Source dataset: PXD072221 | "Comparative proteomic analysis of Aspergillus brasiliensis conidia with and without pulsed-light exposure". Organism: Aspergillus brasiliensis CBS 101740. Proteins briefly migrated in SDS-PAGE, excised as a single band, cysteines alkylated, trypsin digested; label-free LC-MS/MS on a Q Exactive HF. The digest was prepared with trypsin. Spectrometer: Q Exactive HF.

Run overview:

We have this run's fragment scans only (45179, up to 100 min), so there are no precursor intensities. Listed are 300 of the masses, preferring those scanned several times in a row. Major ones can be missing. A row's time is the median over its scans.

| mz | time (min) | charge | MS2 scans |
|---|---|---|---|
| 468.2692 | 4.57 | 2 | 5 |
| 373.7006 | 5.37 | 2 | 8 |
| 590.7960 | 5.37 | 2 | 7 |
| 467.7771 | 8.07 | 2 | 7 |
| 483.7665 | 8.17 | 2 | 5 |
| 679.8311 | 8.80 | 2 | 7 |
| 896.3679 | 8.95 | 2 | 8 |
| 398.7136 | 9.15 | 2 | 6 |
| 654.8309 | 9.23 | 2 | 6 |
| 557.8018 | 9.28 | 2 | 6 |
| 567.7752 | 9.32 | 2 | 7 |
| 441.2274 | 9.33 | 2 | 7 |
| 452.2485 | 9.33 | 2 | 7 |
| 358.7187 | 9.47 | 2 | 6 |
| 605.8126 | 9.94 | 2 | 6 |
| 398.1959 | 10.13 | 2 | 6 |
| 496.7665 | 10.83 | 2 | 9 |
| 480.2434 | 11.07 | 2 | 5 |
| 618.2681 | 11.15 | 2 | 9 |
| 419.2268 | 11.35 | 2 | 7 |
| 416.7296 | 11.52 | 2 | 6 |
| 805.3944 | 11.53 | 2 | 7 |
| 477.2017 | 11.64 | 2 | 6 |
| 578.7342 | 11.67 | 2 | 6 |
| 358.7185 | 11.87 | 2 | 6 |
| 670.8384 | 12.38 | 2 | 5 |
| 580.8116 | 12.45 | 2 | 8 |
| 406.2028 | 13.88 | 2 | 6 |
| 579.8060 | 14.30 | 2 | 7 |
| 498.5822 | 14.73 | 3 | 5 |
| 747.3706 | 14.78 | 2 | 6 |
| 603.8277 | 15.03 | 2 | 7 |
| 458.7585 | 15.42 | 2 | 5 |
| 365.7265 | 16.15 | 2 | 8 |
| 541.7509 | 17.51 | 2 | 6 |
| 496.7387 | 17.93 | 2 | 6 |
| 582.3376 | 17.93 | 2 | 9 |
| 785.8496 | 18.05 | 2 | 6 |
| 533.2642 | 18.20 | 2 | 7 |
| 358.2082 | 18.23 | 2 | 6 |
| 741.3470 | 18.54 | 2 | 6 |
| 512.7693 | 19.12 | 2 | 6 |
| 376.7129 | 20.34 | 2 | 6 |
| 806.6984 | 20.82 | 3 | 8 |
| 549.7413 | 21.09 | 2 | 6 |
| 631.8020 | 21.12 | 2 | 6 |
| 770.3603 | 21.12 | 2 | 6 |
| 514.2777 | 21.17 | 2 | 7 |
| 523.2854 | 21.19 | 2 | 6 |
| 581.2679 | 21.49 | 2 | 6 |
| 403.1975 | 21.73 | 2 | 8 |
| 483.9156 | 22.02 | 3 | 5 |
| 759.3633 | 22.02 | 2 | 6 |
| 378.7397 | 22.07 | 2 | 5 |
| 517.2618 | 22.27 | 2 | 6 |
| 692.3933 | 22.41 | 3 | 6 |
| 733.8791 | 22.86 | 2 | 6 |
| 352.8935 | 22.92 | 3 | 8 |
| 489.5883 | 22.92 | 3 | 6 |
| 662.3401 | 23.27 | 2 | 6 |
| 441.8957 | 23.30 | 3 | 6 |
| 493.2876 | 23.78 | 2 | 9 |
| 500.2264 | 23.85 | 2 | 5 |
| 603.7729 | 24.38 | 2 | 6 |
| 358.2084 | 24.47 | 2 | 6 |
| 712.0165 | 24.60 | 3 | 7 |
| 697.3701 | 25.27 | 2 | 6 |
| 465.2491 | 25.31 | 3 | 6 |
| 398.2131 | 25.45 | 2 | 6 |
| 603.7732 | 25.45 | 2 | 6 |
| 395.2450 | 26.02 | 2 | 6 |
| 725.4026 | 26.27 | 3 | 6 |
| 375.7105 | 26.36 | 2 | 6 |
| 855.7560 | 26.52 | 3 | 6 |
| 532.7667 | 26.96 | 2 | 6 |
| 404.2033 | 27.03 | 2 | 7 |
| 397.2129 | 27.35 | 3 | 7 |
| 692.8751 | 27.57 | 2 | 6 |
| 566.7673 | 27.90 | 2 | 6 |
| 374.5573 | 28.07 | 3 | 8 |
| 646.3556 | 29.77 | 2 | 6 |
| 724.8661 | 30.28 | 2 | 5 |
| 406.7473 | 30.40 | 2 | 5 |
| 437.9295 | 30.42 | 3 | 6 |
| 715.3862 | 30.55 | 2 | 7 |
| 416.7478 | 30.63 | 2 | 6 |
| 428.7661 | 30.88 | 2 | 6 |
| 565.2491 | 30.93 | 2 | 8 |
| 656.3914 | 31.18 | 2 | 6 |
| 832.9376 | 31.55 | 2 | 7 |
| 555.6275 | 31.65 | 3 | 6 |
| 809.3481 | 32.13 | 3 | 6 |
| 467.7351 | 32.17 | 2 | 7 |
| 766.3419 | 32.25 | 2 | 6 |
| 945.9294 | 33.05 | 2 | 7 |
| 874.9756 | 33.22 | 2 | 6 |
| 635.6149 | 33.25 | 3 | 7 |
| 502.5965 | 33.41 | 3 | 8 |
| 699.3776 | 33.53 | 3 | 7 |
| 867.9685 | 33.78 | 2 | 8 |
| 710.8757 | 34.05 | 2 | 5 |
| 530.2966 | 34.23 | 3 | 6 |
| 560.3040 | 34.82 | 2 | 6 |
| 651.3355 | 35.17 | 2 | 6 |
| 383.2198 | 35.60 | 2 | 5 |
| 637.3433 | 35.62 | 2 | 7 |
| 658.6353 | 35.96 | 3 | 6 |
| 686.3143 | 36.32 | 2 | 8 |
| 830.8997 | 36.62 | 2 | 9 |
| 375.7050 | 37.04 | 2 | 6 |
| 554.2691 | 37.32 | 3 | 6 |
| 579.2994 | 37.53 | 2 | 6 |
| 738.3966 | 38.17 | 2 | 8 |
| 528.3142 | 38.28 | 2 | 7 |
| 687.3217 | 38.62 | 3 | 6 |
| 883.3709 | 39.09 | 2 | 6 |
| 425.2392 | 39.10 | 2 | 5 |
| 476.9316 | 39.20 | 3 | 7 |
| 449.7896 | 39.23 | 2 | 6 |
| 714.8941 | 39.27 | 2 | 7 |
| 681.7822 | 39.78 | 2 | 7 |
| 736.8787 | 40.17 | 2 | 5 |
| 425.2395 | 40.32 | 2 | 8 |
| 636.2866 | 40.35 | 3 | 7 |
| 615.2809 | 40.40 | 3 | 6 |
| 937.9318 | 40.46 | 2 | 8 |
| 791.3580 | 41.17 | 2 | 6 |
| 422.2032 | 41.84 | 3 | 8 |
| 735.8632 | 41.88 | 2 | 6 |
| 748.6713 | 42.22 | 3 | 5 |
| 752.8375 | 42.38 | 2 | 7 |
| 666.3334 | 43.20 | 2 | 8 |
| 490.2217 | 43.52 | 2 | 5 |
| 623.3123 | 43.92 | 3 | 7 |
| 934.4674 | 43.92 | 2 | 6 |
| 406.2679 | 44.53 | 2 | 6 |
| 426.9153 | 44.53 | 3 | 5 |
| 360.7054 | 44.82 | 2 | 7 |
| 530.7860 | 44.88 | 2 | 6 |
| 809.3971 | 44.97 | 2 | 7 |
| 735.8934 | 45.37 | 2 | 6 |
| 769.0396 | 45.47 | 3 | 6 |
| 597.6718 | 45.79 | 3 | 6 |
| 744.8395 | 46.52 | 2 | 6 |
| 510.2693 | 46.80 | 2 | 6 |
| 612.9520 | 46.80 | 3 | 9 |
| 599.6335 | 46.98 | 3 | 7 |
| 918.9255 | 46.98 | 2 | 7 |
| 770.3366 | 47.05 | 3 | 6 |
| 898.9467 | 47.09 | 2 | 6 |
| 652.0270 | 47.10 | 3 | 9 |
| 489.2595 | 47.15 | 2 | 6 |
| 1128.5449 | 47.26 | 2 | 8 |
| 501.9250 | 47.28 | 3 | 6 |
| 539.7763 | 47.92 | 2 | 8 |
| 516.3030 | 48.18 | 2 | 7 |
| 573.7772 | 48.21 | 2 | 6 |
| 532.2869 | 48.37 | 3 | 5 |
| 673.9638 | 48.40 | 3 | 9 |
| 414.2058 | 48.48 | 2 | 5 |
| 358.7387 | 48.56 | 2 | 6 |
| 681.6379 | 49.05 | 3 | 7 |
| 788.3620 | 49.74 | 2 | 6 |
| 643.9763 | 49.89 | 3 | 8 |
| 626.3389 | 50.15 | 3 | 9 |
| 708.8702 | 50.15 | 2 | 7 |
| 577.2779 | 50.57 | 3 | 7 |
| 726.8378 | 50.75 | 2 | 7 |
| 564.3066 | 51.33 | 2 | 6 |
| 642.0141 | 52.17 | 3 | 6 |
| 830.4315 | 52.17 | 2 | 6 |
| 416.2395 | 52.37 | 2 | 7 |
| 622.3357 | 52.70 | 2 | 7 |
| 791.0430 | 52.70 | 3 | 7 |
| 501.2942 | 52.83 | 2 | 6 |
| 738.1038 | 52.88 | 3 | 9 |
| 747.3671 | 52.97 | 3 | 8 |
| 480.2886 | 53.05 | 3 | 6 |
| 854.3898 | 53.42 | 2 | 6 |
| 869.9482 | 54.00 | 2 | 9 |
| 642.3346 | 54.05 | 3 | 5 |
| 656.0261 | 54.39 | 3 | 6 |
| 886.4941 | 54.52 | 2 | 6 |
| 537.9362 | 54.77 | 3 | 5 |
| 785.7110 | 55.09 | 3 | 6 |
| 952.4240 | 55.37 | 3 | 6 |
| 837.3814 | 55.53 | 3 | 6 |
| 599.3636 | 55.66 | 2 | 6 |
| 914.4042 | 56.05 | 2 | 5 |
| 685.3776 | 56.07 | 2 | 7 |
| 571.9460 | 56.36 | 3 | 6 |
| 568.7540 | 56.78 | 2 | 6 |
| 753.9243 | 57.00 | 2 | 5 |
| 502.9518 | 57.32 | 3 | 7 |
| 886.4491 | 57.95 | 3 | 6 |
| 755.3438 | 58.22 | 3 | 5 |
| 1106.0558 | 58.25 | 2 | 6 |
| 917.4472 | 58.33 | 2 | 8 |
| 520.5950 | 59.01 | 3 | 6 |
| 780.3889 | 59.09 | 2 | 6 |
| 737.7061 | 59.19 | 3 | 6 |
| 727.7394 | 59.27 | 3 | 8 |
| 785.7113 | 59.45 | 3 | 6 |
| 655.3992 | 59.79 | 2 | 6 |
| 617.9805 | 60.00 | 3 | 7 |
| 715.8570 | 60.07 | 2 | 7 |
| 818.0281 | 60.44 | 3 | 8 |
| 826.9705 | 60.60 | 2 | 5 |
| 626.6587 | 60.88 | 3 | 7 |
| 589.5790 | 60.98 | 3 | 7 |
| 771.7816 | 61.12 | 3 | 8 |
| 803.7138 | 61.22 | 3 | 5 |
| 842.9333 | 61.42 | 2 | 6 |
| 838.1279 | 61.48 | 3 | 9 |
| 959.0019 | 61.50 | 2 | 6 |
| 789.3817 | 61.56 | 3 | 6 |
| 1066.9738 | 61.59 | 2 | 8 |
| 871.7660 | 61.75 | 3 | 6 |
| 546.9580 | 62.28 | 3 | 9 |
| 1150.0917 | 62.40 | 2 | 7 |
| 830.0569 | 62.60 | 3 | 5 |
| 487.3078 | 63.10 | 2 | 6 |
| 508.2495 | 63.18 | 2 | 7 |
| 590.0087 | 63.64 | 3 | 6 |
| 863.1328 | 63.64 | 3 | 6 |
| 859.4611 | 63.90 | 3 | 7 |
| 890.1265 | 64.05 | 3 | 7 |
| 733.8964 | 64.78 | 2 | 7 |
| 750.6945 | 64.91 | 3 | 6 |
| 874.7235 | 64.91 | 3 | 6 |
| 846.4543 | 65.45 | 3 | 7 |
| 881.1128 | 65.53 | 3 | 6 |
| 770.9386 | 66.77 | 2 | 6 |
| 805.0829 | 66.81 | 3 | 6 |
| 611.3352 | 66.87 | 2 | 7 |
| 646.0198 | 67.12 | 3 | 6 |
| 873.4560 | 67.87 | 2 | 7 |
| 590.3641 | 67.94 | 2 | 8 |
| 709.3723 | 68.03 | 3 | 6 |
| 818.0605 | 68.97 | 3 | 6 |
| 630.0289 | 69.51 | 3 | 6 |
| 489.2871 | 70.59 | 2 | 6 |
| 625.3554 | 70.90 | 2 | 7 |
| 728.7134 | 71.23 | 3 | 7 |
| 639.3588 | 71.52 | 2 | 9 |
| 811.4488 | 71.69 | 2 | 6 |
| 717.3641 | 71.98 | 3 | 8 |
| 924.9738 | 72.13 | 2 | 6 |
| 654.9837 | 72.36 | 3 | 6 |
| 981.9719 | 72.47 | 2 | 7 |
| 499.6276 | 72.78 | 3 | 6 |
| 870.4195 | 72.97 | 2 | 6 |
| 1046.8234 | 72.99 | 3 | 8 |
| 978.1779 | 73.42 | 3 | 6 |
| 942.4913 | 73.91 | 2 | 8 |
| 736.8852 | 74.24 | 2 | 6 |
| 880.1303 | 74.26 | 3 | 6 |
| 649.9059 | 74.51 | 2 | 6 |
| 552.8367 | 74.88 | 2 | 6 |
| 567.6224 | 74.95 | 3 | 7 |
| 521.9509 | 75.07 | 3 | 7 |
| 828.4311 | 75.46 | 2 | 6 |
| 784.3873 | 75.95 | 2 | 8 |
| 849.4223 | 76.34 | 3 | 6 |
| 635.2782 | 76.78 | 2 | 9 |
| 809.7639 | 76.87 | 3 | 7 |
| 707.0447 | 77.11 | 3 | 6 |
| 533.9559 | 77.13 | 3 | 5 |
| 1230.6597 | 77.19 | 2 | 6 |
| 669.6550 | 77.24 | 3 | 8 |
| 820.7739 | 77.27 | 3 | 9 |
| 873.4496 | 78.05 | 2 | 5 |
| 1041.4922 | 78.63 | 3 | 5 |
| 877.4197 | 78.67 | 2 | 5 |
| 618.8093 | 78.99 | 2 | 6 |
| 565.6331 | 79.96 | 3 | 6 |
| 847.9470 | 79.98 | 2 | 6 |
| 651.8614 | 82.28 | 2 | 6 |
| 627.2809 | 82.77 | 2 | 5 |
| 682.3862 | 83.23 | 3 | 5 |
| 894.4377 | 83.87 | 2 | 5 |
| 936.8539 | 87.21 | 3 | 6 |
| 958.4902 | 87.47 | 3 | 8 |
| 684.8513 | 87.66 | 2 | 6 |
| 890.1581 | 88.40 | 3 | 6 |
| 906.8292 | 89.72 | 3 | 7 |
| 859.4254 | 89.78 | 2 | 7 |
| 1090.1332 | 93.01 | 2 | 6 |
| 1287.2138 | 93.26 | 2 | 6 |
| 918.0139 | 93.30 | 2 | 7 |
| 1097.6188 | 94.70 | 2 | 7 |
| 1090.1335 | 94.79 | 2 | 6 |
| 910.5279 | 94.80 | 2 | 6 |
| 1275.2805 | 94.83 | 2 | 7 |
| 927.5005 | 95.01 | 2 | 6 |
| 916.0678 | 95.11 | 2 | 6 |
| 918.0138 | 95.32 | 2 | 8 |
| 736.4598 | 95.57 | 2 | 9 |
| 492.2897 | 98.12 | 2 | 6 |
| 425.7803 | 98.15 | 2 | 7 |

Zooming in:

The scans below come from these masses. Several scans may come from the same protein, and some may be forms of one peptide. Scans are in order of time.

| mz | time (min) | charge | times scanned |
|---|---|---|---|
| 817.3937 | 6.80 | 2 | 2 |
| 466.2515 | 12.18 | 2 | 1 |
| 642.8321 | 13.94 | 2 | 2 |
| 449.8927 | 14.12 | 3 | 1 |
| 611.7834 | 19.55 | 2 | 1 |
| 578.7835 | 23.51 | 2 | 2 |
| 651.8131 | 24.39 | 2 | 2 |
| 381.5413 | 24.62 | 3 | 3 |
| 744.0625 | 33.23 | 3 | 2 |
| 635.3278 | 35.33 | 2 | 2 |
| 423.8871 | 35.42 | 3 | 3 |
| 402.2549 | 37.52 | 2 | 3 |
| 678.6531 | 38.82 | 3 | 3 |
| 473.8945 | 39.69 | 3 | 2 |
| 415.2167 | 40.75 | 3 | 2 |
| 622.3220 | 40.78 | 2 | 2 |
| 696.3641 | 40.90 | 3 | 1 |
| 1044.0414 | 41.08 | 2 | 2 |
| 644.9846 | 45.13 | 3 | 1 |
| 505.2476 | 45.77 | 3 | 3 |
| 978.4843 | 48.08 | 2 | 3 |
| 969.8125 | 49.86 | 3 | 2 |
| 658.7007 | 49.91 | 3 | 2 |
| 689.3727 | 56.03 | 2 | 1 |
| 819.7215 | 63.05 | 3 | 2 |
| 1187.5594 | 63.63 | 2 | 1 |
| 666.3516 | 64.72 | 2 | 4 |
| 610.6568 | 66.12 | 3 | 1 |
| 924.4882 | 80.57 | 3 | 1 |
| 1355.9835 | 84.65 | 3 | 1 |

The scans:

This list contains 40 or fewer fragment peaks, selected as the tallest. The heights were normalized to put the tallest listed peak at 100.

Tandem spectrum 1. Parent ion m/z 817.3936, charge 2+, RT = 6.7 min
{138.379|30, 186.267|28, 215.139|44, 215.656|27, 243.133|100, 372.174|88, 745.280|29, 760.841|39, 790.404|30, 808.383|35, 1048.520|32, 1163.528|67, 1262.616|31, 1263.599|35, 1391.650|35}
Interpreted peaks: 1048.520 -> y8, 1163.528 -> y9, 1262.616 -> y10, 1391.650 -> y11, 760.841 -> y12++, 243.133 -> b2, 372.174 -> b3, 215.139 -> a2, 808.383 -> precursor-H2O++
Suggested sequence: IEEVDEEEEKKEK
Reliability: fairly high
Lower-ranked matches: none in contention

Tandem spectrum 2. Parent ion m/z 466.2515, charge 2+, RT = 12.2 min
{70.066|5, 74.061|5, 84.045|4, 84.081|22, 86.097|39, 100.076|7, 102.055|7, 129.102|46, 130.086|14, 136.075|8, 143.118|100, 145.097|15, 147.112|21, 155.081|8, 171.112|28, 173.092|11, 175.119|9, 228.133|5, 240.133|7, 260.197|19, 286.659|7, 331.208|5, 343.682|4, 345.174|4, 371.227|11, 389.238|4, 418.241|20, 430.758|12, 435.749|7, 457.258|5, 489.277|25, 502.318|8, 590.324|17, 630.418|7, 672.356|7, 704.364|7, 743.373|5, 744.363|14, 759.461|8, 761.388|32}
Interpreted peaks: 175.119 -> y1, 331.208 -> y3, 418.241 -> y4, 489.277 -> y5, 590.324 -> y6, 704.364 -> y7, 761.388 -> y8, 171.112 -> b2, 228.133 -> b3, 286.659 -> y6-H2O++, 343.682 -> y7-H2O++, 743.373 -> y8-H2O, 744.363 -> y8-NH3, 143.118 -> a2, 74.061 -> Imm-T, 86.097 -> Imm-L/I
Suggested sequence: GLGNTASGVR
Reliability: high
Lower-ranked matches: none in contention
Likely co-fragmented peptide: ATEKIELK, 2+, precursor 466.28. Ions: 147.112 -> y1, 173.092 -> b2, 260.197 -> y2, 389.238 -> y3, 630.418 -> y5, 672.356 -> b6, 759.461 -> y6

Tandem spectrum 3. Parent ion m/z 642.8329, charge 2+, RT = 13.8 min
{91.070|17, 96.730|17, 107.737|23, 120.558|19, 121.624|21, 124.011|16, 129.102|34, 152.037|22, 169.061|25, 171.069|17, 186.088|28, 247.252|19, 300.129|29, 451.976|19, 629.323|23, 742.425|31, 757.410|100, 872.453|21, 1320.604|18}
Interpreted peaks: 757.410 -> y6, 872.453 -> y7, 186.088 -> b2, 300.129 -> b3, 129.102 -> y1-H2O, 169.061 -> b2-NH3
Suggested sequence: GQNLDPEEVRK
Reliability: fairly high
Lower-ranked matches: none in contention

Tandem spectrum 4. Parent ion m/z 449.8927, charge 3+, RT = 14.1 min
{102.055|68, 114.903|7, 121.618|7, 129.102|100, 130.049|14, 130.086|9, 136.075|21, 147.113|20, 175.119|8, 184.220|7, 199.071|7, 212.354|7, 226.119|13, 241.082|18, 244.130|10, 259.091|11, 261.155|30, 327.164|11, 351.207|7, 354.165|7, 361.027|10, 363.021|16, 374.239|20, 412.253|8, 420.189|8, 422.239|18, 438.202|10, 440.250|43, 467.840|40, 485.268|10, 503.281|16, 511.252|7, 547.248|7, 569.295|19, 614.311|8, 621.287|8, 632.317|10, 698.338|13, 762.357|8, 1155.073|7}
Interpreted peaks: 147.113 -> y1, 261.155 -> y2, 374.239 -> y3, 503.281 -> y4, 632.317 -> y5, 129.102 -> y1-H2O, 130.086 -> y1-NH3, 244.130 -> y2-NH3, 485.268 -> y4-H2O, 614.311 -> y5-H2O, 199.071 -> b2-H2O, 327.164 -> b3-H2O, 440.250 -> b4-H2O, 569.295 -> b5-H2O, 698.338 -> b6-H2O, 102.055 -> a1, 241.082 -> int EE-H2O, 259.091 -> int EE
Suggested sequence: ESKIEEEELNK
Reliability: high
Lower-ranked matches: none in contention

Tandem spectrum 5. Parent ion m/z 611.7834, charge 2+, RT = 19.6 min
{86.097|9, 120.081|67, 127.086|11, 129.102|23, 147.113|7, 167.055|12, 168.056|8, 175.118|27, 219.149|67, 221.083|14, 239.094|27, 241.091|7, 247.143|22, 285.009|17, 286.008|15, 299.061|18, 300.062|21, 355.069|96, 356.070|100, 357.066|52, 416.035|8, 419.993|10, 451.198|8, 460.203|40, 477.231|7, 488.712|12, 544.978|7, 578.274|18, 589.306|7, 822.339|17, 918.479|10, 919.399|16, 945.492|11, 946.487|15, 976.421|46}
Interpreted peaks: 147.113 -> y1, 477.231 -> y4, 578.274 -> y5, 822.339 -> y7, 919.399 -> y8, 460.203 -> y8++, 976.421 -> y9, 488.712 -> y9++, 247.143 -> b2, 129.102 -> y1-H2O, 451.198 -> y8-H2O++, 219.149 -> a2, 120.081 -> Imm-F
Suggested sequence: VFGPDETESNK
Reliability: high
Lower-ranked matches: none in contention

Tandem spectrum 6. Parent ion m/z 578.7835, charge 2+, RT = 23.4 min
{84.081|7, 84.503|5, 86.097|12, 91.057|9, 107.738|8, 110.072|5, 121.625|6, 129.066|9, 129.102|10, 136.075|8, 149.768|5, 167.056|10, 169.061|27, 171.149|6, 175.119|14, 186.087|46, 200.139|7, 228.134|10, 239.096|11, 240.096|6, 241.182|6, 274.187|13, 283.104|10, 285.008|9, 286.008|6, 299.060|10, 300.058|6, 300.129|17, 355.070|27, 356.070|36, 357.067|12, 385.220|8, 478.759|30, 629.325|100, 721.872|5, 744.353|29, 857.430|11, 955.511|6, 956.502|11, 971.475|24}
Compared with scan 3, the neutral mass is about 128.10 Da lighter. Recurring here: that scan's b2 and b3. Moved by the same mass: that scan's y6 to 629.325 (y5 here), y7 to 744.353 (y6 here).
Interpreted peaks: 175.119 -> y1, 274.187 -> y2, 629.325 -> y5, 744.353 -> y6, 857.430 -> y7, 971.475 -> y8, 186.087 -> b2, 300.129 -> b3, 385.220 -> y3-H2O, 169.061 -> b2-NH3, 283.104 -> b3-NH3, 200.139 -> int NL-CO, 228.134 -> int NL, 86.097 -> Imm-L/I
Suggested sequence: GQNLDPEEVR
Reliability: high
Lower-ranked matches: none in contention

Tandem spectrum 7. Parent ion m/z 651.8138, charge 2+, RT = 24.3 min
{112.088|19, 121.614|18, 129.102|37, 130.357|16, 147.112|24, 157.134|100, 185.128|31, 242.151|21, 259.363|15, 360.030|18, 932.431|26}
Interpreted peaks: 147.112 -> y1, 932.431 -> y9, 185.128 -> b2, 242.151 -> b3, 129.102 -> y1-H2O, 157.134 -> a2
Suggested sequence: ALGEGDNDVGEVK
Reliability: fairly high
Lower-ranked matches: none in contention

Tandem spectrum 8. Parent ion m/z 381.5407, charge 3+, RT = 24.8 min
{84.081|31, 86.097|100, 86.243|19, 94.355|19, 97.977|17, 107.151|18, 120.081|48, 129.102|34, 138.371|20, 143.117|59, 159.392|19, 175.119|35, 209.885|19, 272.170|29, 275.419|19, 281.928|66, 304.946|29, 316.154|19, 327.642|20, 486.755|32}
Interpreted peaks: -
Suggested sequence: unassigned

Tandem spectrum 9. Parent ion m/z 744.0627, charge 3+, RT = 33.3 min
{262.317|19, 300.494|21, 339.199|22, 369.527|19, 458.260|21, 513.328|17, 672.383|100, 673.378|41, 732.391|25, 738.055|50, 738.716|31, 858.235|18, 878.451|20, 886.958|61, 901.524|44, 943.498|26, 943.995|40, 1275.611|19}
Interpreted peaks: 672.383 -> y5, 901.524 -> y7, 886.958 -> y14++, 943.498 -> y15++, 458.260 -> b4, 878.451 -> y14-NH3++, 738.055 -> precursor-H2O+++, 943.995 -> y15++ 13C
Suggested sequence: ESKIEEEELNKTKPIWTR
Reliability: low
Lower-ranked matches: none in contention

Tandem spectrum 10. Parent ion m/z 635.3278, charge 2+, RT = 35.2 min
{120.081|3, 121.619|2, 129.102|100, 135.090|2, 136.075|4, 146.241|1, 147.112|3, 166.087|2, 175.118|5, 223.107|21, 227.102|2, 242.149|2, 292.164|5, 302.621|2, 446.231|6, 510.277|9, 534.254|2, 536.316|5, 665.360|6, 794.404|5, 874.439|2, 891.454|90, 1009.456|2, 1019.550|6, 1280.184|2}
Interpreted peaks: 175.118 -> y1, 536.316 -> y4, 665.360 -> y5, 794.404 -> y6, 891.454 -> y7, 446.231 -> y7++, 1019.550 -> y8, 510.277 -> y8++, 223.107 -> a2, 227.102 -> int PE, 292.164 -> int YK, 120.081 -> Imm-F, 136.075 -> Imm-Y
Suggested sequence: SYKPEELFTR
Reliability: high
Lower-ranked matches: none in contention

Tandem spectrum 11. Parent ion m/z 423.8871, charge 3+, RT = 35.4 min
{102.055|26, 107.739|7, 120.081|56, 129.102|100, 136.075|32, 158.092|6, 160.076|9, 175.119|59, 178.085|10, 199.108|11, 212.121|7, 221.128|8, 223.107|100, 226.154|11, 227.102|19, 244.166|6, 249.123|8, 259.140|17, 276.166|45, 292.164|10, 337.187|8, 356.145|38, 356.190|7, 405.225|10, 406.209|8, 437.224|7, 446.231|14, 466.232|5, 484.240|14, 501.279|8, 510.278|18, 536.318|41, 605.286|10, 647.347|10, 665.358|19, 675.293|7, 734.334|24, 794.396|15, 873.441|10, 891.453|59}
Same neutral mass as scan 10, at another charge and at about the same time. The peaks in common include that scan's y1, y4, y5, y6, y7, y7++ and y8++.
Interpreted peaks: 175.119 -> y1, 276.166 -> y2, 212.121 -> y3++, 536.318 -> y4, 665.358 -> y5, 794.396 -> y6, 891.453 -> y7, 446.231 -> y7++, 510.278 -> y8++, 605.286 -> b5, 734.334 -> b6, 158.092 -> y1-NH3, 259.140 -> y2-NH3, 405.225 -> y3-H2O, 406.209 -> y3-NH3, 647.347 -> y5-H2O, 873.441 -> y7-H2O, 437.224 -> y7-H2O++, 223.107 -> a2, 199.108 -> int PE-CO, 221.128 -> int FT-CO, 226.154 -> int KP, 227.102 -> int PE, 249.123 -> int FT, 292.164 -> int YK, 356.145 -> int PEE, 484.240 -> int KPEE, 102.055 -> Imm-E, 120.081 -> Imm-F, 136.075 -> Imm-Y
Suggested sequence: SYKPEELFTR
Reliability: high
Lower-ranked matches: none in contention

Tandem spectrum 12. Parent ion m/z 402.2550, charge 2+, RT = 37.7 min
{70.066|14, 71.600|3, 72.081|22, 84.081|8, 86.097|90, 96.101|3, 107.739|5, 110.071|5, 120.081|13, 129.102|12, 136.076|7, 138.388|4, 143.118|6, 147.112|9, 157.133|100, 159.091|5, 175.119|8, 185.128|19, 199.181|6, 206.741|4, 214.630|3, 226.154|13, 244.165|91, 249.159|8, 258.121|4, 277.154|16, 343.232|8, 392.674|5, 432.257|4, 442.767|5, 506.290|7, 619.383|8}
Interpreted peaks: 147.112 -> y1, 244.165 -> y2, 343.232 -> y3, 506.290 -> y4, 619.383 -> y5, 185.128 -> b2, 129.102 -> y1-H2O, 226.154 -> y2-H2O, 157.133 -> a2, 249.159 -> int LY-CO, 277.154 -> int LY, 70.066 -> Imm-P, 72.081 -> Imm-V, 84.081 -> Imm-K-NH3, 86.097 -> Imm-L/I, 136.076 -> Imm-Y
Suggested sequence: AILYVPK
Reliability: high
Lower-ranked matches: none in contention

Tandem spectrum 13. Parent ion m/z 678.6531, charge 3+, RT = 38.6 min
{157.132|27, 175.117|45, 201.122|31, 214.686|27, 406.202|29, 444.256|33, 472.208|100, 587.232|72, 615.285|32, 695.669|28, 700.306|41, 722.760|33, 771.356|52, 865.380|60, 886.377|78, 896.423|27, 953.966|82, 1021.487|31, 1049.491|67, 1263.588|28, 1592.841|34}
Interpreted peaks: 175.117 -> y1, 472.208 -> y3, 587.232 -> y4, 700.306 -> y5, 771.356 -> y6, 886.377 -> y7, 896.423 -> y15++, 615.285 -> b5, 865.380 -> b7, 1049.491 -> b9, 1263.588 -> b11, 201.122 -> int SL
Suggested sequence: NQTDRYSLAVDAIDHC[+57.0215]R
Reliability: high
Lower-ranked matches: none in contention

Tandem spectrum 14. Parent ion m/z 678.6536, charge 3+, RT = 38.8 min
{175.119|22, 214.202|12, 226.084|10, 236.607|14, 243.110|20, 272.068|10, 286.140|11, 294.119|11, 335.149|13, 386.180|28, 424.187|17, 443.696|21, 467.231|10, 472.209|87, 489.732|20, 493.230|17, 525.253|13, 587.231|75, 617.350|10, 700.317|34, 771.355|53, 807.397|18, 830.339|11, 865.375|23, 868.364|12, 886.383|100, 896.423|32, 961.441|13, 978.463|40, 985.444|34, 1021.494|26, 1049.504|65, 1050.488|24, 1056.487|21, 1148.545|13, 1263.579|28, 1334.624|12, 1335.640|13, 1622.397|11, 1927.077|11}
The same precursor as scan 13 and at about the same time. The peaks in common include scan 13's b11, y1, y3, y4, y5, y6, y7 and y15++.
Interpreted peaks: 175.119 -> y1, 335.149 -> y2, 472.209 -> y3, 236.607 -> y3++, 587.231 -> y4, 294.119 -> y4++, 700.317 -> y5, 771.355 -> y6, 386.180 -> y6++, 886.383 -> y7, 443.696 -> y7++, 985.444 -> y8, 493.230 -> y8++, 1056.487 -> y9, 896.423 -> y15++, 243.110 -> b2, 865.375 -> b7, 978.463 -> b8, 489.732 -> b8++, 1049.504 -> b9, 525.253 -> b9++, 1263.579 -> b11, 1334.624 -> b12, 868.364 -> y7-H2O, 226.084 -> b2-NH3, 424.187 -> b7-H2O++, 961.441 -> b8-NH3, 286.140 -> int AVD
Suggested sequence: NQTDRYSLAVDAIDHC[+57.0215]R
Reliability: high
Lower-ranked matches: none in contention

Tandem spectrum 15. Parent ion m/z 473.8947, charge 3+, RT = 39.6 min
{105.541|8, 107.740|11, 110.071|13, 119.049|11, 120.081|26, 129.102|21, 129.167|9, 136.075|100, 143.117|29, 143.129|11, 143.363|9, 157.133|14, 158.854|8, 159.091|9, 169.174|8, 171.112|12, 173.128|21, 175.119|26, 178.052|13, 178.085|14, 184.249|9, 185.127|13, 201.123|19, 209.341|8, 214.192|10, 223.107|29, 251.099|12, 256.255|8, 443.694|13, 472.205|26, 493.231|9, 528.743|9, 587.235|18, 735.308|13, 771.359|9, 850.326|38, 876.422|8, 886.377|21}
Against scan 13, this peptide measures about 614.28 Da lighter. Recurring here: that scan's y1, y3, y4, y6 and y7. Shifted by that mass: that scan's b7 to 251.099 (b2 here).
Interpreted peaks: 175.119 -> y1, 472.205 -> y3, 587.235 -> y4, 771.359 -> y6, 886.377 -> y7, 443.694 -> y7++, 493.231 -> y8++, 528.743 -> y9++, 251.099 -> b2, 223.107 -> a2, 143.117 -> int AV-CO, 157.133 -> int LA-CO, 171.112 -> int AV, 173.128 -> int SL-CO, 185.127 -> int LA, 201.123 -> int SL, 110.071 -> Imm-H, 136.075 -> Imm-Y
Suggested sequence: YSLAVDAIDHC[+57.0215]R
Reliability: high
Lower-ranked matches: none in contention

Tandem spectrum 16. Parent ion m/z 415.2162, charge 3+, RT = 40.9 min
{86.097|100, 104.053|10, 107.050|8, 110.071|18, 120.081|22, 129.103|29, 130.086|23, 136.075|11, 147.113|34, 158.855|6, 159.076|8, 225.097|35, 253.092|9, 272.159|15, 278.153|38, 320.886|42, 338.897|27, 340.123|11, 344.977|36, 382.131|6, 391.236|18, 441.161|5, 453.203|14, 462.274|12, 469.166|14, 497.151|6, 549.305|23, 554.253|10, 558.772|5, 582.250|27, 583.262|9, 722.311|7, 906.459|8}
Interpreted peaks: 147.113 -> y1, 278.153 -> y2, 391.236 -> y3, 462.274 -> y4, 549.305 -> y5, 906.459 -> y8, 453.203 -> b4, 582.250 -> b5, 129.103 -> y1-H2O, 130.086 -> y1-NH3, 554.253 -> a5, 159.076 -> int SA, 225.097 -> int SH, 253.092 -> int HD, 272.159 -> int LSA, 340.123 -> int SHD, 469.166 -> int SHDE, 86.097 -> Imm-L/I, 104.053 -> Imm-M, 110.071 -> Imm-H
Suggested sequence: ISHDELSALMK
Reliability: high
Lower-ranked matches: none in contention

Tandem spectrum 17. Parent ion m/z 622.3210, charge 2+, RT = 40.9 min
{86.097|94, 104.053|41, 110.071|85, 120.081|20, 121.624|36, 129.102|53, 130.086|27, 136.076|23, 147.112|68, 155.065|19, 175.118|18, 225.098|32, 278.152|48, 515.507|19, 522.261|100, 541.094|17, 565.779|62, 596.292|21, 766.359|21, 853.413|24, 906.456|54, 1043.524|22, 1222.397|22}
The same neutral mass as scan 16, at another charge and at about the same time. Recurring here: that scan's y1, y2 and y8.
Interpreted peaks: 147.112 -> y1, 278.152 -> y2, 906.456 -> y8, 1043.524 -> y9, 522.261 -> y9++, 565.779 -> y10++, 129.102 -> y1-H2O, 130.086 -> y1-NH3, 225.098 -> int SH, 86.097 -> Imm-L/I, 104.053 -> Imm-M, 110.071 -> Imm-H
Suggested sequence: ISHDELSALMK
Reliability: high
Lower-ranked matches: none in contention

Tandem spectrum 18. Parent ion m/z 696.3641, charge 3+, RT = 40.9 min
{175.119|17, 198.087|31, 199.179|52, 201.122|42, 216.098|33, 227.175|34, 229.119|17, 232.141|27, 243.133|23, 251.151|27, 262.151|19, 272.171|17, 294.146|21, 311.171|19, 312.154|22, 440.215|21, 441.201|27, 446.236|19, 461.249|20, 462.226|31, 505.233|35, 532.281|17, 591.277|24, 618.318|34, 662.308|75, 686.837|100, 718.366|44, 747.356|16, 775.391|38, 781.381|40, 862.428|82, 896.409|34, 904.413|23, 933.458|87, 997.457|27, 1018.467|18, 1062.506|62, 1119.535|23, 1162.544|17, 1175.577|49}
Interpreted peaks: 175.119 -> y1, 262.151 -> y2, 505.233 -> y4, 618.318 -> y5, 781.381 -> y6, 896.409 -> y7, 997.457 -> y8, 227.175 -> b2, 199.179 -> a2
Suggested sequence: IILHLKDEQTDYLNESR
Reliability: high
Lower-ranked matches: none in contention
Likely co-fragmented peptide: QSLEASLAETEGR, 2+, precursor 695.84. Ions: 216.098 -> b2, 232.141 -> y2, 662.308 -> y6, 775.391 -> y7, 862.428 -> y8, 933.458 -> y9, 1062.506 -> y10

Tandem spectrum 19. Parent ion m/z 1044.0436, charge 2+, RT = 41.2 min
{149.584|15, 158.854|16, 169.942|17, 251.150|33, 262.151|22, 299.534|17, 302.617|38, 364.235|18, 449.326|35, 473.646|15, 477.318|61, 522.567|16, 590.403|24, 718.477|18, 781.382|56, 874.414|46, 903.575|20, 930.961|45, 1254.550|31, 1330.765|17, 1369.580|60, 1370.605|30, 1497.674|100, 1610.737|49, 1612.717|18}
Interpreted peaks: 262.151 -> y2, 781.382 -> y6, 1254.550 -> y10, 1369.580 -> y11, 1497.674 -> y12, 1610.737 -> y13, 874.414 -> y14++, 930.961 -> y15++, 477.318 -> b4, 590.403 -> b5, 251.150 -> int LH, 364.235 -> int ILH
Suggested sequence: IILHLKDEQTDYLNESR
Reliability: high
Lower-ranked matches: none in contention

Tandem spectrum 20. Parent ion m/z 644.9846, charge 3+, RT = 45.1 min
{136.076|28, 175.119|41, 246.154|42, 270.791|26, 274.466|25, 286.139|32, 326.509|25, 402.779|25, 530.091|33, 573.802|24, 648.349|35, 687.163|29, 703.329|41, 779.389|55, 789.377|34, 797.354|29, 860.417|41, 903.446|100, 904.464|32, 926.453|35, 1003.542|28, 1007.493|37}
Interpreted peaks: 789.377 -> y6, 860.417 -> y7, 1007.493 -> y8, 648.349 -> b6, 779.389 -> b7, 926.453 -> b8, 136.076 -> Imm-Y
Suggested sequence: RGLSAYMFFANENREK
Reliability: fairly high
Lower-ranked matches: none in contention

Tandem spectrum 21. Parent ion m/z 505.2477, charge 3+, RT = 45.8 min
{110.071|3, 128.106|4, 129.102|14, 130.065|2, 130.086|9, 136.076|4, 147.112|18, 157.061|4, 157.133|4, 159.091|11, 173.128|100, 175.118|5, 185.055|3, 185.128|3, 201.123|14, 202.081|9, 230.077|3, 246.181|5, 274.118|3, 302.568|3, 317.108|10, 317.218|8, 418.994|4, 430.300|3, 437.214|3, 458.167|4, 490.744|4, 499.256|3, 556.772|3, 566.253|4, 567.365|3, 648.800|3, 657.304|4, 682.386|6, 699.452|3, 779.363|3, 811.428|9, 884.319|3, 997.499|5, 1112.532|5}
Interpreted peaks: 147.112 -> y1, 246.181 -> y2, 317.218 -> y3, 430.300 -> y4, 567.365 -> y5, 682.386 -> y6, 811.428 -> y7, 997.499 -> y8, 499.256 -> y8++, 1112.532 -> y9, 556.772 -> y9++, 657.304 -> y11++, 201.123 -> b2, 129.102 -> y1-H2O, 130.086 -> y1-NH3, 490.744 -> y8-NH3++, 648.800 -> y11-NH3++, 173.128 -> a2, 157.133 -> int LA-CO, 185.128 -> int LA, 202.081 -> int SN, 230.077 -> int ND, 317.108 -> int SND, 437.214 -> int DHLA, 110.071 -> Imm-H, 159.091 -> Imm-W
Suggested sequence: SLSNDWEDHLAVK
Reliability: high
Lower-ranked matches: none in contention

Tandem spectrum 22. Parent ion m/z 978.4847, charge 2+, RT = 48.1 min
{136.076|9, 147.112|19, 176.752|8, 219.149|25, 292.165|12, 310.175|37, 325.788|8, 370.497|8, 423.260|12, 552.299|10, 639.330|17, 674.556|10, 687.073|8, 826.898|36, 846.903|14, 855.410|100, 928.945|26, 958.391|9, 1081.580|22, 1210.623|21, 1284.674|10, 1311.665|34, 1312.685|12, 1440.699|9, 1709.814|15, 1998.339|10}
Compared with scan 5, this peptide measures about 733.40 Da heavier. Recurring here: that scan's y1. Moved by the same mass, divided by the ion's charge: that scan's y4 to 1210.623 (y10 here), y5 to 1311.665 (y11 here), y8++ to 826.898 (y14++ here), y9 to 1709.814 (y15 here), y9++ to 855.410 (y15++ here).
Interpreted peaks: 147.112 -> y1, 310.175 -> y2, 423.260 -> y3, 552.299 -> y4, 639.330 -> y5, 1081.580 -> y9, 1210.623 -> y10, 1311.665 -> y11, 1440.699 -> y12, 826.898 -> y14++, 1709.814 -> y15, 855.410 -> y15++, 928.945 -> y16++, 292.165 -> y2-H2O, 846.903 -> y15-NH3++, 219.149 -> a2, 136.076 -> Imm-Y
Suggested sequence: VFGPDETESNKLSEIYK
Reliability: high
Lower-ranked matches: none in contention

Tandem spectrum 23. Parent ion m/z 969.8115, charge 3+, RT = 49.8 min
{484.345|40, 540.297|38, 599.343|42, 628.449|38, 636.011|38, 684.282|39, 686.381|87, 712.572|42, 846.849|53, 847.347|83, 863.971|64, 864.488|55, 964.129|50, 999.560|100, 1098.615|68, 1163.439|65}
Interpreted peaks: 599.343 -> y5, 686.381 -> y6, 999.560 -> y9, 1098.615 -> y10, 863.971 -> y16++, 1163.439 -> b10-NH3, 846.849 -> b15-NH3++, 847.347 -> b15-NH3++ 13C
Suggested sequence: QDHNGFTHQDPGFLDVVANKSPEVVR via the M+1 peak
Reliability: low
Lower-ranked matches: QDHN[+0.9840]GFTHQDPGFLDVVANKSPEVVR (very low)
Either deamidation, or the instrument picked a heavier isotope.

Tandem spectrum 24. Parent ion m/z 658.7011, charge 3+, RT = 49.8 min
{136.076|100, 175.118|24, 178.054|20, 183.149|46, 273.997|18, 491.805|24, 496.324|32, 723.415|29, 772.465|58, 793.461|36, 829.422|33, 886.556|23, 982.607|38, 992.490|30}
Interpreted peaks: 496.324 -> y4, 772.465 -> y6, 982.607 -> y8, 491.805 -> y8++, 829.422 -> b7, 992.490 -> b8, 723.415 -> int PIYLHV, 136.076 -> Imm-Y
Suggested sequence: KHSEFISYPIYLHVLK
Reliability: fairly high
Lower-ranked matches: none in contention

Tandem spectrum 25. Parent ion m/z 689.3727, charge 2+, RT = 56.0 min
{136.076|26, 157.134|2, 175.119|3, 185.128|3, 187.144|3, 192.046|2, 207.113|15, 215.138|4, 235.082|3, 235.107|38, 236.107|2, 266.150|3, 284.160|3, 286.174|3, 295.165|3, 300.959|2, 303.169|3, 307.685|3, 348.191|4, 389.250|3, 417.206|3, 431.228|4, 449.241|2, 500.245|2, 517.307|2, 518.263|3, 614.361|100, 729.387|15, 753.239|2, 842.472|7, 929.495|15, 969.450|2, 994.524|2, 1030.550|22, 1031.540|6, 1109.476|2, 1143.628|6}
Interpreted peaks: 175.119 -> y1, 389.250 -> y3, 517.307 -> y5, 614.361 -> y6, 307.685 -> y6++, 729.387 -> y7, 842.472 -> y8, 929.495 -> y9, 1030.550 -> y10, 1143.628 -> y11, 235.107 -> b2, 348.191 -> b3, 449.241 -> b4, 431.228 -> b4-H2O, 518.263 -> b5-H2O, 207.113 -> a2, 157.134 -> int AL-CO, 185.128 -> int AL, 187.144 -> int LT-CO, 215.138 -> int LT, 286.174 -> int ALT, 136.076 -> Imm-Y
Suggested sequence: YALTSIDPGATIR
Reliability: high
Lower-ranked matches: none in contention

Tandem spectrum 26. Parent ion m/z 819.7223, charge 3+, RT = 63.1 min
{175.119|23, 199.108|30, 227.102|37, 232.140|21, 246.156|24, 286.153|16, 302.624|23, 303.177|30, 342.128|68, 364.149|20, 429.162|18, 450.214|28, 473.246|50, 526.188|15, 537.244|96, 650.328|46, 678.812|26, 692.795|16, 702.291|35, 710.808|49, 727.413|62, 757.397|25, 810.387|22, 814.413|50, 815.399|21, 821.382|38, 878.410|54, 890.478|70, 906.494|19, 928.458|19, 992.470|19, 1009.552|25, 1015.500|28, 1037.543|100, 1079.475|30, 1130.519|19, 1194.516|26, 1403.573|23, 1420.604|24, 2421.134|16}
Interpreted peaks: 175.119 -> y1, 232.140 -> y2, 303.177 -> y3, 450.214 -> y4, 537.244 -> y5, 650.328 -> y6, 878.410 -> y9, 1194.516 -> y12, 1420.604 -> y14, 710.808 -> y14++, 727.413 -> b6, 890.478 -> b7, 1037.543 -> b8, 286.153 -> y3-NH3, 473.246 -> y5-CH4SO, 757.397 -> y8-CH4SO, 814.413 -> y9-CH4SO, 928.458 -> y10-CH4SO, 1130.519 -> y12-CH4SO, 1403.573 -> y14-NH3, 678.812 -> y14-CH4SO++, 702.291 -> y14-NH3++, 1009.552 -> a8, 199.108 -> int PE-CO, 227.102 -> int PE, 342.128 -> int PED, 364.149 -> int AEY, 429.162 -> int PEDS
Suggested sequence: KVWLAEYFPEDSNGGNLSM[+15.9949]AGR
Reliability: high
Lower-ranked matches: none in contention

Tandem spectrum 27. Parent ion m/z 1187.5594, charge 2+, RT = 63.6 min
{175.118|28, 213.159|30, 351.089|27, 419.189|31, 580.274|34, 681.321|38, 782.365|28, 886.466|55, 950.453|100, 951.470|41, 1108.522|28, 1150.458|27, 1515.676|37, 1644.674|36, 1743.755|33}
Interpreted peaks: 580.274 -> y5, 681.321 -> y6, 782.365 -> y7, 950.453 -> y9, 1108.522 -> y11, 1515.676 -> y14, 1644.674 -> y15, 1743.755 -> y16, 213.159 -> b2, 419.189 -> int FDGV
Suggested sequence: VLFDGVVEYEDGTPATTSQM[+15.9949]AK
Reliability: fairly high
Lower-ranked matches: none in contention

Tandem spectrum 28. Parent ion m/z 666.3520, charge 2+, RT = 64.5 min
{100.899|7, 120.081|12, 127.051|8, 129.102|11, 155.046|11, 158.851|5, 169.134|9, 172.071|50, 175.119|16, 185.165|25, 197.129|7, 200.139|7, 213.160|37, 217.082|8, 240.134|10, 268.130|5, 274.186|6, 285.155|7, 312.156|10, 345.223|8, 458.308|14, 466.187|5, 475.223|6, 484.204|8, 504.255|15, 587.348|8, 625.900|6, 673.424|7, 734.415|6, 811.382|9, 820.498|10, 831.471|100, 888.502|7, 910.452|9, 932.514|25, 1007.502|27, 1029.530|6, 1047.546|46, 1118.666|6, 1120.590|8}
Interpreted peaks: 175.119 -> y1, 274.186 -> y2, 345.223 -> y3, 458.308 -> y4, 587.348 -> y5, 734.415 -> y6, 831.471 -> y7, 932.514 -> y8, 1047.546 -> y9, 172.071 -> b2, 285.155 -> b3, 1029.530 -> y9-H2O, 155.046 -> b2-NH3, 268.130 -> b3-NH3, 484.204 -> b5-NH3, 217.082 -> int DT, 120.081 -> Imm-F
Suggested sequence: GNIDTPFELAVR
Reliability: high
Lower-ranked matches: none in contention

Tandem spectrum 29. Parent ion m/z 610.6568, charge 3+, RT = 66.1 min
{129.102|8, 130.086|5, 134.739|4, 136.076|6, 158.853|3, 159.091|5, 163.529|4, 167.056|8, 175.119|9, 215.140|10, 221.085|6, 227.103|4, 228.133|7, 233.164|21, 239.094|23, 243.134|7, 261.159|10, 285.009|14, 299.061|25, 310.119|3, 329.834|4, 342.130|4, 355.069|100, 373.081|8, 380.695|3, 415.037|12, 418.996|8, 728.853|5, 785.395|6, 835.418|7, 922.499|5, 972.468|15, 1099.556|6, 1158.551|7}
Interpreted peaks: 175.119 -> y1, 835.418 -> y7, 972.468 -> y8, 1158.551 -> y9, 728.853 -> y13++, 785.395 -> y14++, 261.159 -> b2, 233.164 -> a2, 228.133 -> int IGG, 159.091 -> Imm-W
Suggested sequence: LFIGGLAWHTTDETLR
Reliability: fairly high
Lower-ranked matches: none in contention

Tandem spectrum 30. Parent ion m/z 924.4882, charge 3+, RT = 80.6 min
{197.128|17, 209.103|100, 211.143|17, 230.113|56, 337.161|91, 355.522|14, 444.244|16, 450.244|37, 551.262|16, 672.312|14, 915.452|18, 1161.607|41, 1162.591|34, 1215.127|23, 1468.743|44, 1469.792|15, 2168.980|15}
Interpreted peaks: 551.262 -> y4, 1468.743 -> y12, 1161.607 -> y20++, 209.103 -> b2, 337.161 -> b3, 450.244 -> b4, 211.143 -> int IP
Suggested sequence: AHQIPITDVLTNPSHLQLLESWMK
Reliability: low
Lower-ranked matches: none in contention

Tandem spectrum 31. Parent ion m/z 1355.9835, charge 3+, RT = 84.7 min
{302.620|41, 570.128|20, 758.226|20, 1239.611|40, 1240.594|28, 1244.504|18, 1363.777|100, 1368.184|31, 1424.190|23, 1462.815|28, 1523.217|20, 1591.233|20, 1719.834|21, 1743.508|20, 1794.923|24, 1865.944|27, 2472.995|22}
Interpreted peaks: 1363.777 -> y13, 1462.815 -> y14, 1794.923 -> y17, 1865.944 -> y18, 1239.611 -> y24++, 1368.184 -> y27++
Suggested sequence: GVGIWDWASNDQGAEPDVVMAAC[+57.0215]GDVPTHEALAATALLR via the M+2 peak
Reliability: low
Lower-ranked matches: none in contention

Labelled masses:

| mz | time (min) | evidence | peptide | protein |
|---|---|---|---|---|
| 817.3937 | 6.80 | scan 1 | IEEVDEEEEKKEK | Histidine kinase/HSP90-like ATPase domain-containing protein (A0A1L9UCE4) |
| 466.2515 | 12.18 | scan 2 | GLGNTASGVR | Xylulose 5-phosphate/Fructose 6-phosphate phosphoketolase N-terminal domain-containing protein (A0A1L9U589) |
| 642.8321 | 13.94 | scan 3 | GQNLDPEEVRK | Xylulose 5-phosphate/Fructose 6-phosphate phosphoketolase N-terminal domain-containing protein (A0A1L9U589) |
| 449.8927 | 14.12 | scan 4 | ESKIEEEELNK | Histidine kinase/HSP90-like ATPase domain-containing protein (A0A1L9UCE4) |
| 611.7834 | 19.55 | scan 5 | VFGPDETESNK | Xylulose 5-phosphate/Fructose 6-phosphate phosphoketolase N-terminal domain-containing protein (A0A1L9U589) |
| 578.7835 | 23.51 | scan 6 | GQNLDPEEVR | Xylulose 5-phosphate/Fructose 6-phosphate phosphoketolase N-terminal domain-containing protein (A0A1L9U589) |
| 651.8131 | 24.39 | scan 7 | ALGEGDNDVGEVK | Dienelactone hydrolase domain-containing protein (A0A1L9UHM3) |
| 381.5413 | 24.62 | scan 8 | unknown | - |
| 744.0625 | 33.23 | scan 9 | ESKIEEEELNKTKPIWTR (uncertain) | Histidine kinase/HSP90-like ATPase domain-containing protein (A0A1L9UCE4), if the peptide is right |
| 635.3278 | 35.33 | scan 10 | SYKPEELFTR | Xylulose 5-phosphate/Fructose 6-phosphate phosphoketolase N-terminal domain-containing protein (A0A1L9U589) |
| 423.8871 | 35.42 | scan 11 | SYKPEELFTR | Xylulose 5-phosphate/Fructose 6-phosphate phosphoketolase N-terminal domain-containing protein (A0A1L9U589) |
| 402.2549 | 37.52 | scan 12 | AILYVPK | Histidine kinase/HSP90-like ATPase domain-containing protein (A0A1L9UCE4) |
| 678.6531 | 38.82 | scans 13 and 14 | NQTDRYSLAVDAIDHC[+57.0215]R | Xylulose 5-phosphate/Fructose 6-phosphate phosphoketolase N-terminal domain-containing protein (A0A1L9U589) |
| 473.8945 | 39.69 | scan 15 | YSLAVDAIDHC[+57.0215]R | Xylulose 5-phosphate/Fructose 6-phosphate phosphoketolase N-terminal domain-containing protein (A0A1L9U589) |
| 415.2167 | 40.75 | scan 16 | ISHDELSALMK | Xylulose 5-phosphate/Fructose 6-phosphate phosphoketolase N-terminal domain-containing protein (A0A1L9U589) |
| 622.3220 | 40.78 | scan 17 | ISHDELSALMK | Xylulose 5-phosphate/Fructose 6-phosphate phosphoketolase N-terminal domain-containing protein (A0A1L9U589) |
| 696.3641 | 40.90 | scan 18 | IILHLKDEQTDYLNESR | Histidine kinase/HSP90-like ATPase domain-containing protein (A0A1L9UCE4) |
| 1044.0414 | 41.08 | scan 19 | IILHLKDEQTDYLNESR | Histidine kinase/HSP90-like ATPase domain-containing protein (A0A1L9UCE4) |
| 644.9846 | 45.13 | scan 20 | RGLSAYMFFANENREK | Non-histone chromosomal protein 6 (A0A1L9UWR8) |
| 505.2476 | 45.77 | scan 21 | SLSNDWEDHLAVK | Histidine kinase/HSP90-like ATPase domain-containing protein (A0A1L9UCE4) |
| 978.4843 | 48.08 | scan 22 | VFGPDETESNKLSEIYK | Xylulose 5-phosphate/Fructose 6-phosphate phosphoketolase N-terminal domain-containing protein (A0A1L9U589) |
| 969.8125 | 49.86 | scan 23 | QDHNGFTHQDPGFLDVVANKSPEVVR via the M+1 peak (only a guess) | Xylulose 5-phosphate/Fructose 6-phosphate phosphoketolase N-terminal domain-containing protein (A0A1L9U589), if the peptide is right |
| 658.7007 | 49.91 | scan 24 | KHSEFISYPIYLHVLK | Histidine kinase/HSP90-like ATPase domain-containing protein (A0A1L9UCE4) |
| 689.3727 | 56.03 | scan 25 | YALTSIDPGATIR | Xylulose 5-phosphate/Fructose 6-phosphate phosphoketolase N-terminal domain-containing protein (A0A1L9U589) |
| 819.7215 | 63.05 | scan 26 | KVWLAEYFPEDSNGGNLSM[+15.9949]AGR | Xylulose 5-phosphate/Fructose 6-phosphate phosphoketolase N-terminal domain-containing protein (A0A1L9U589) |
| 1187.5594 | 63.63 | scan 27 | VLFDGVVEYEDGTPATTSQM[+15.9949]AK | quinol--cytochrome-c reductase (A0A1L9UTA2) |
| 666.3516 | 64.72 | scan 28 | GNIDTPFELAVR | Xylulose 5-phosphate/Fructose 6-phosphate phosphoketolase N-terminal domain-containing protein (A0A1L9U589) |
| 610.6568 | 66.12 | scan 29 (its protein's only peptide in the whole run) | LFIGGLAWHTTDETLR | RRM domain-containing protein (A0A1L9UVN2) (rests on one peptide) |
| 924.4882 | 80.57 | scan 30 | AHQIPITDVLTNPSHLQLLESWMK (uncertain) | Xylulose 5-phosphate/Fructose 6-phosphate phosphoketolase N-terminal domain-containing protein (A0A1L9U589), if the peptide is right |
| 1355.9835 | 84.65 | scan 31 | GVGIWDWASNDQGAEPDVVMAAC[+57.0215]GDVPTHEALAATALLR via the M+2 peak (uncertain) | Xylulose 5-phosphate/Fructose 6-phosphate phosphoketolase N-terminal domain-containing protein (A0A1L9U589), if the peptide is right |

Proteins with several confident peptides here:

- Scans 1, 4, 12, 18, 19, 21 and 24: 6 peptides of Histidine kinase/HSP90-like ATPase domain-containing protein (ASPBRDRAFT_131464, A0A1L9UCE4). These scans cover residues 173-189, 196-211, 237-249, 256-266, 289-301 and 313-319 of its 702 residues. Scan 9 may belong here too.
- Scans 2, 3, 5, 6, 10, 11, 13, 14, 15, 16, 17, 22, 25, 26 and 28: 12 peptides of Xylulose 5-phosphate/Fructose 6-phosphate phosphoketolase N-terminal domain-containing protein (ASPBRDRAFT_137379, A0A1L9U589). These scans cover residues 22-32, 236-246, 348-357, 399-411, 434-450, 454-475 and 738-776 of its 815 residues. Scans 23, 30 and 31 may belong here too.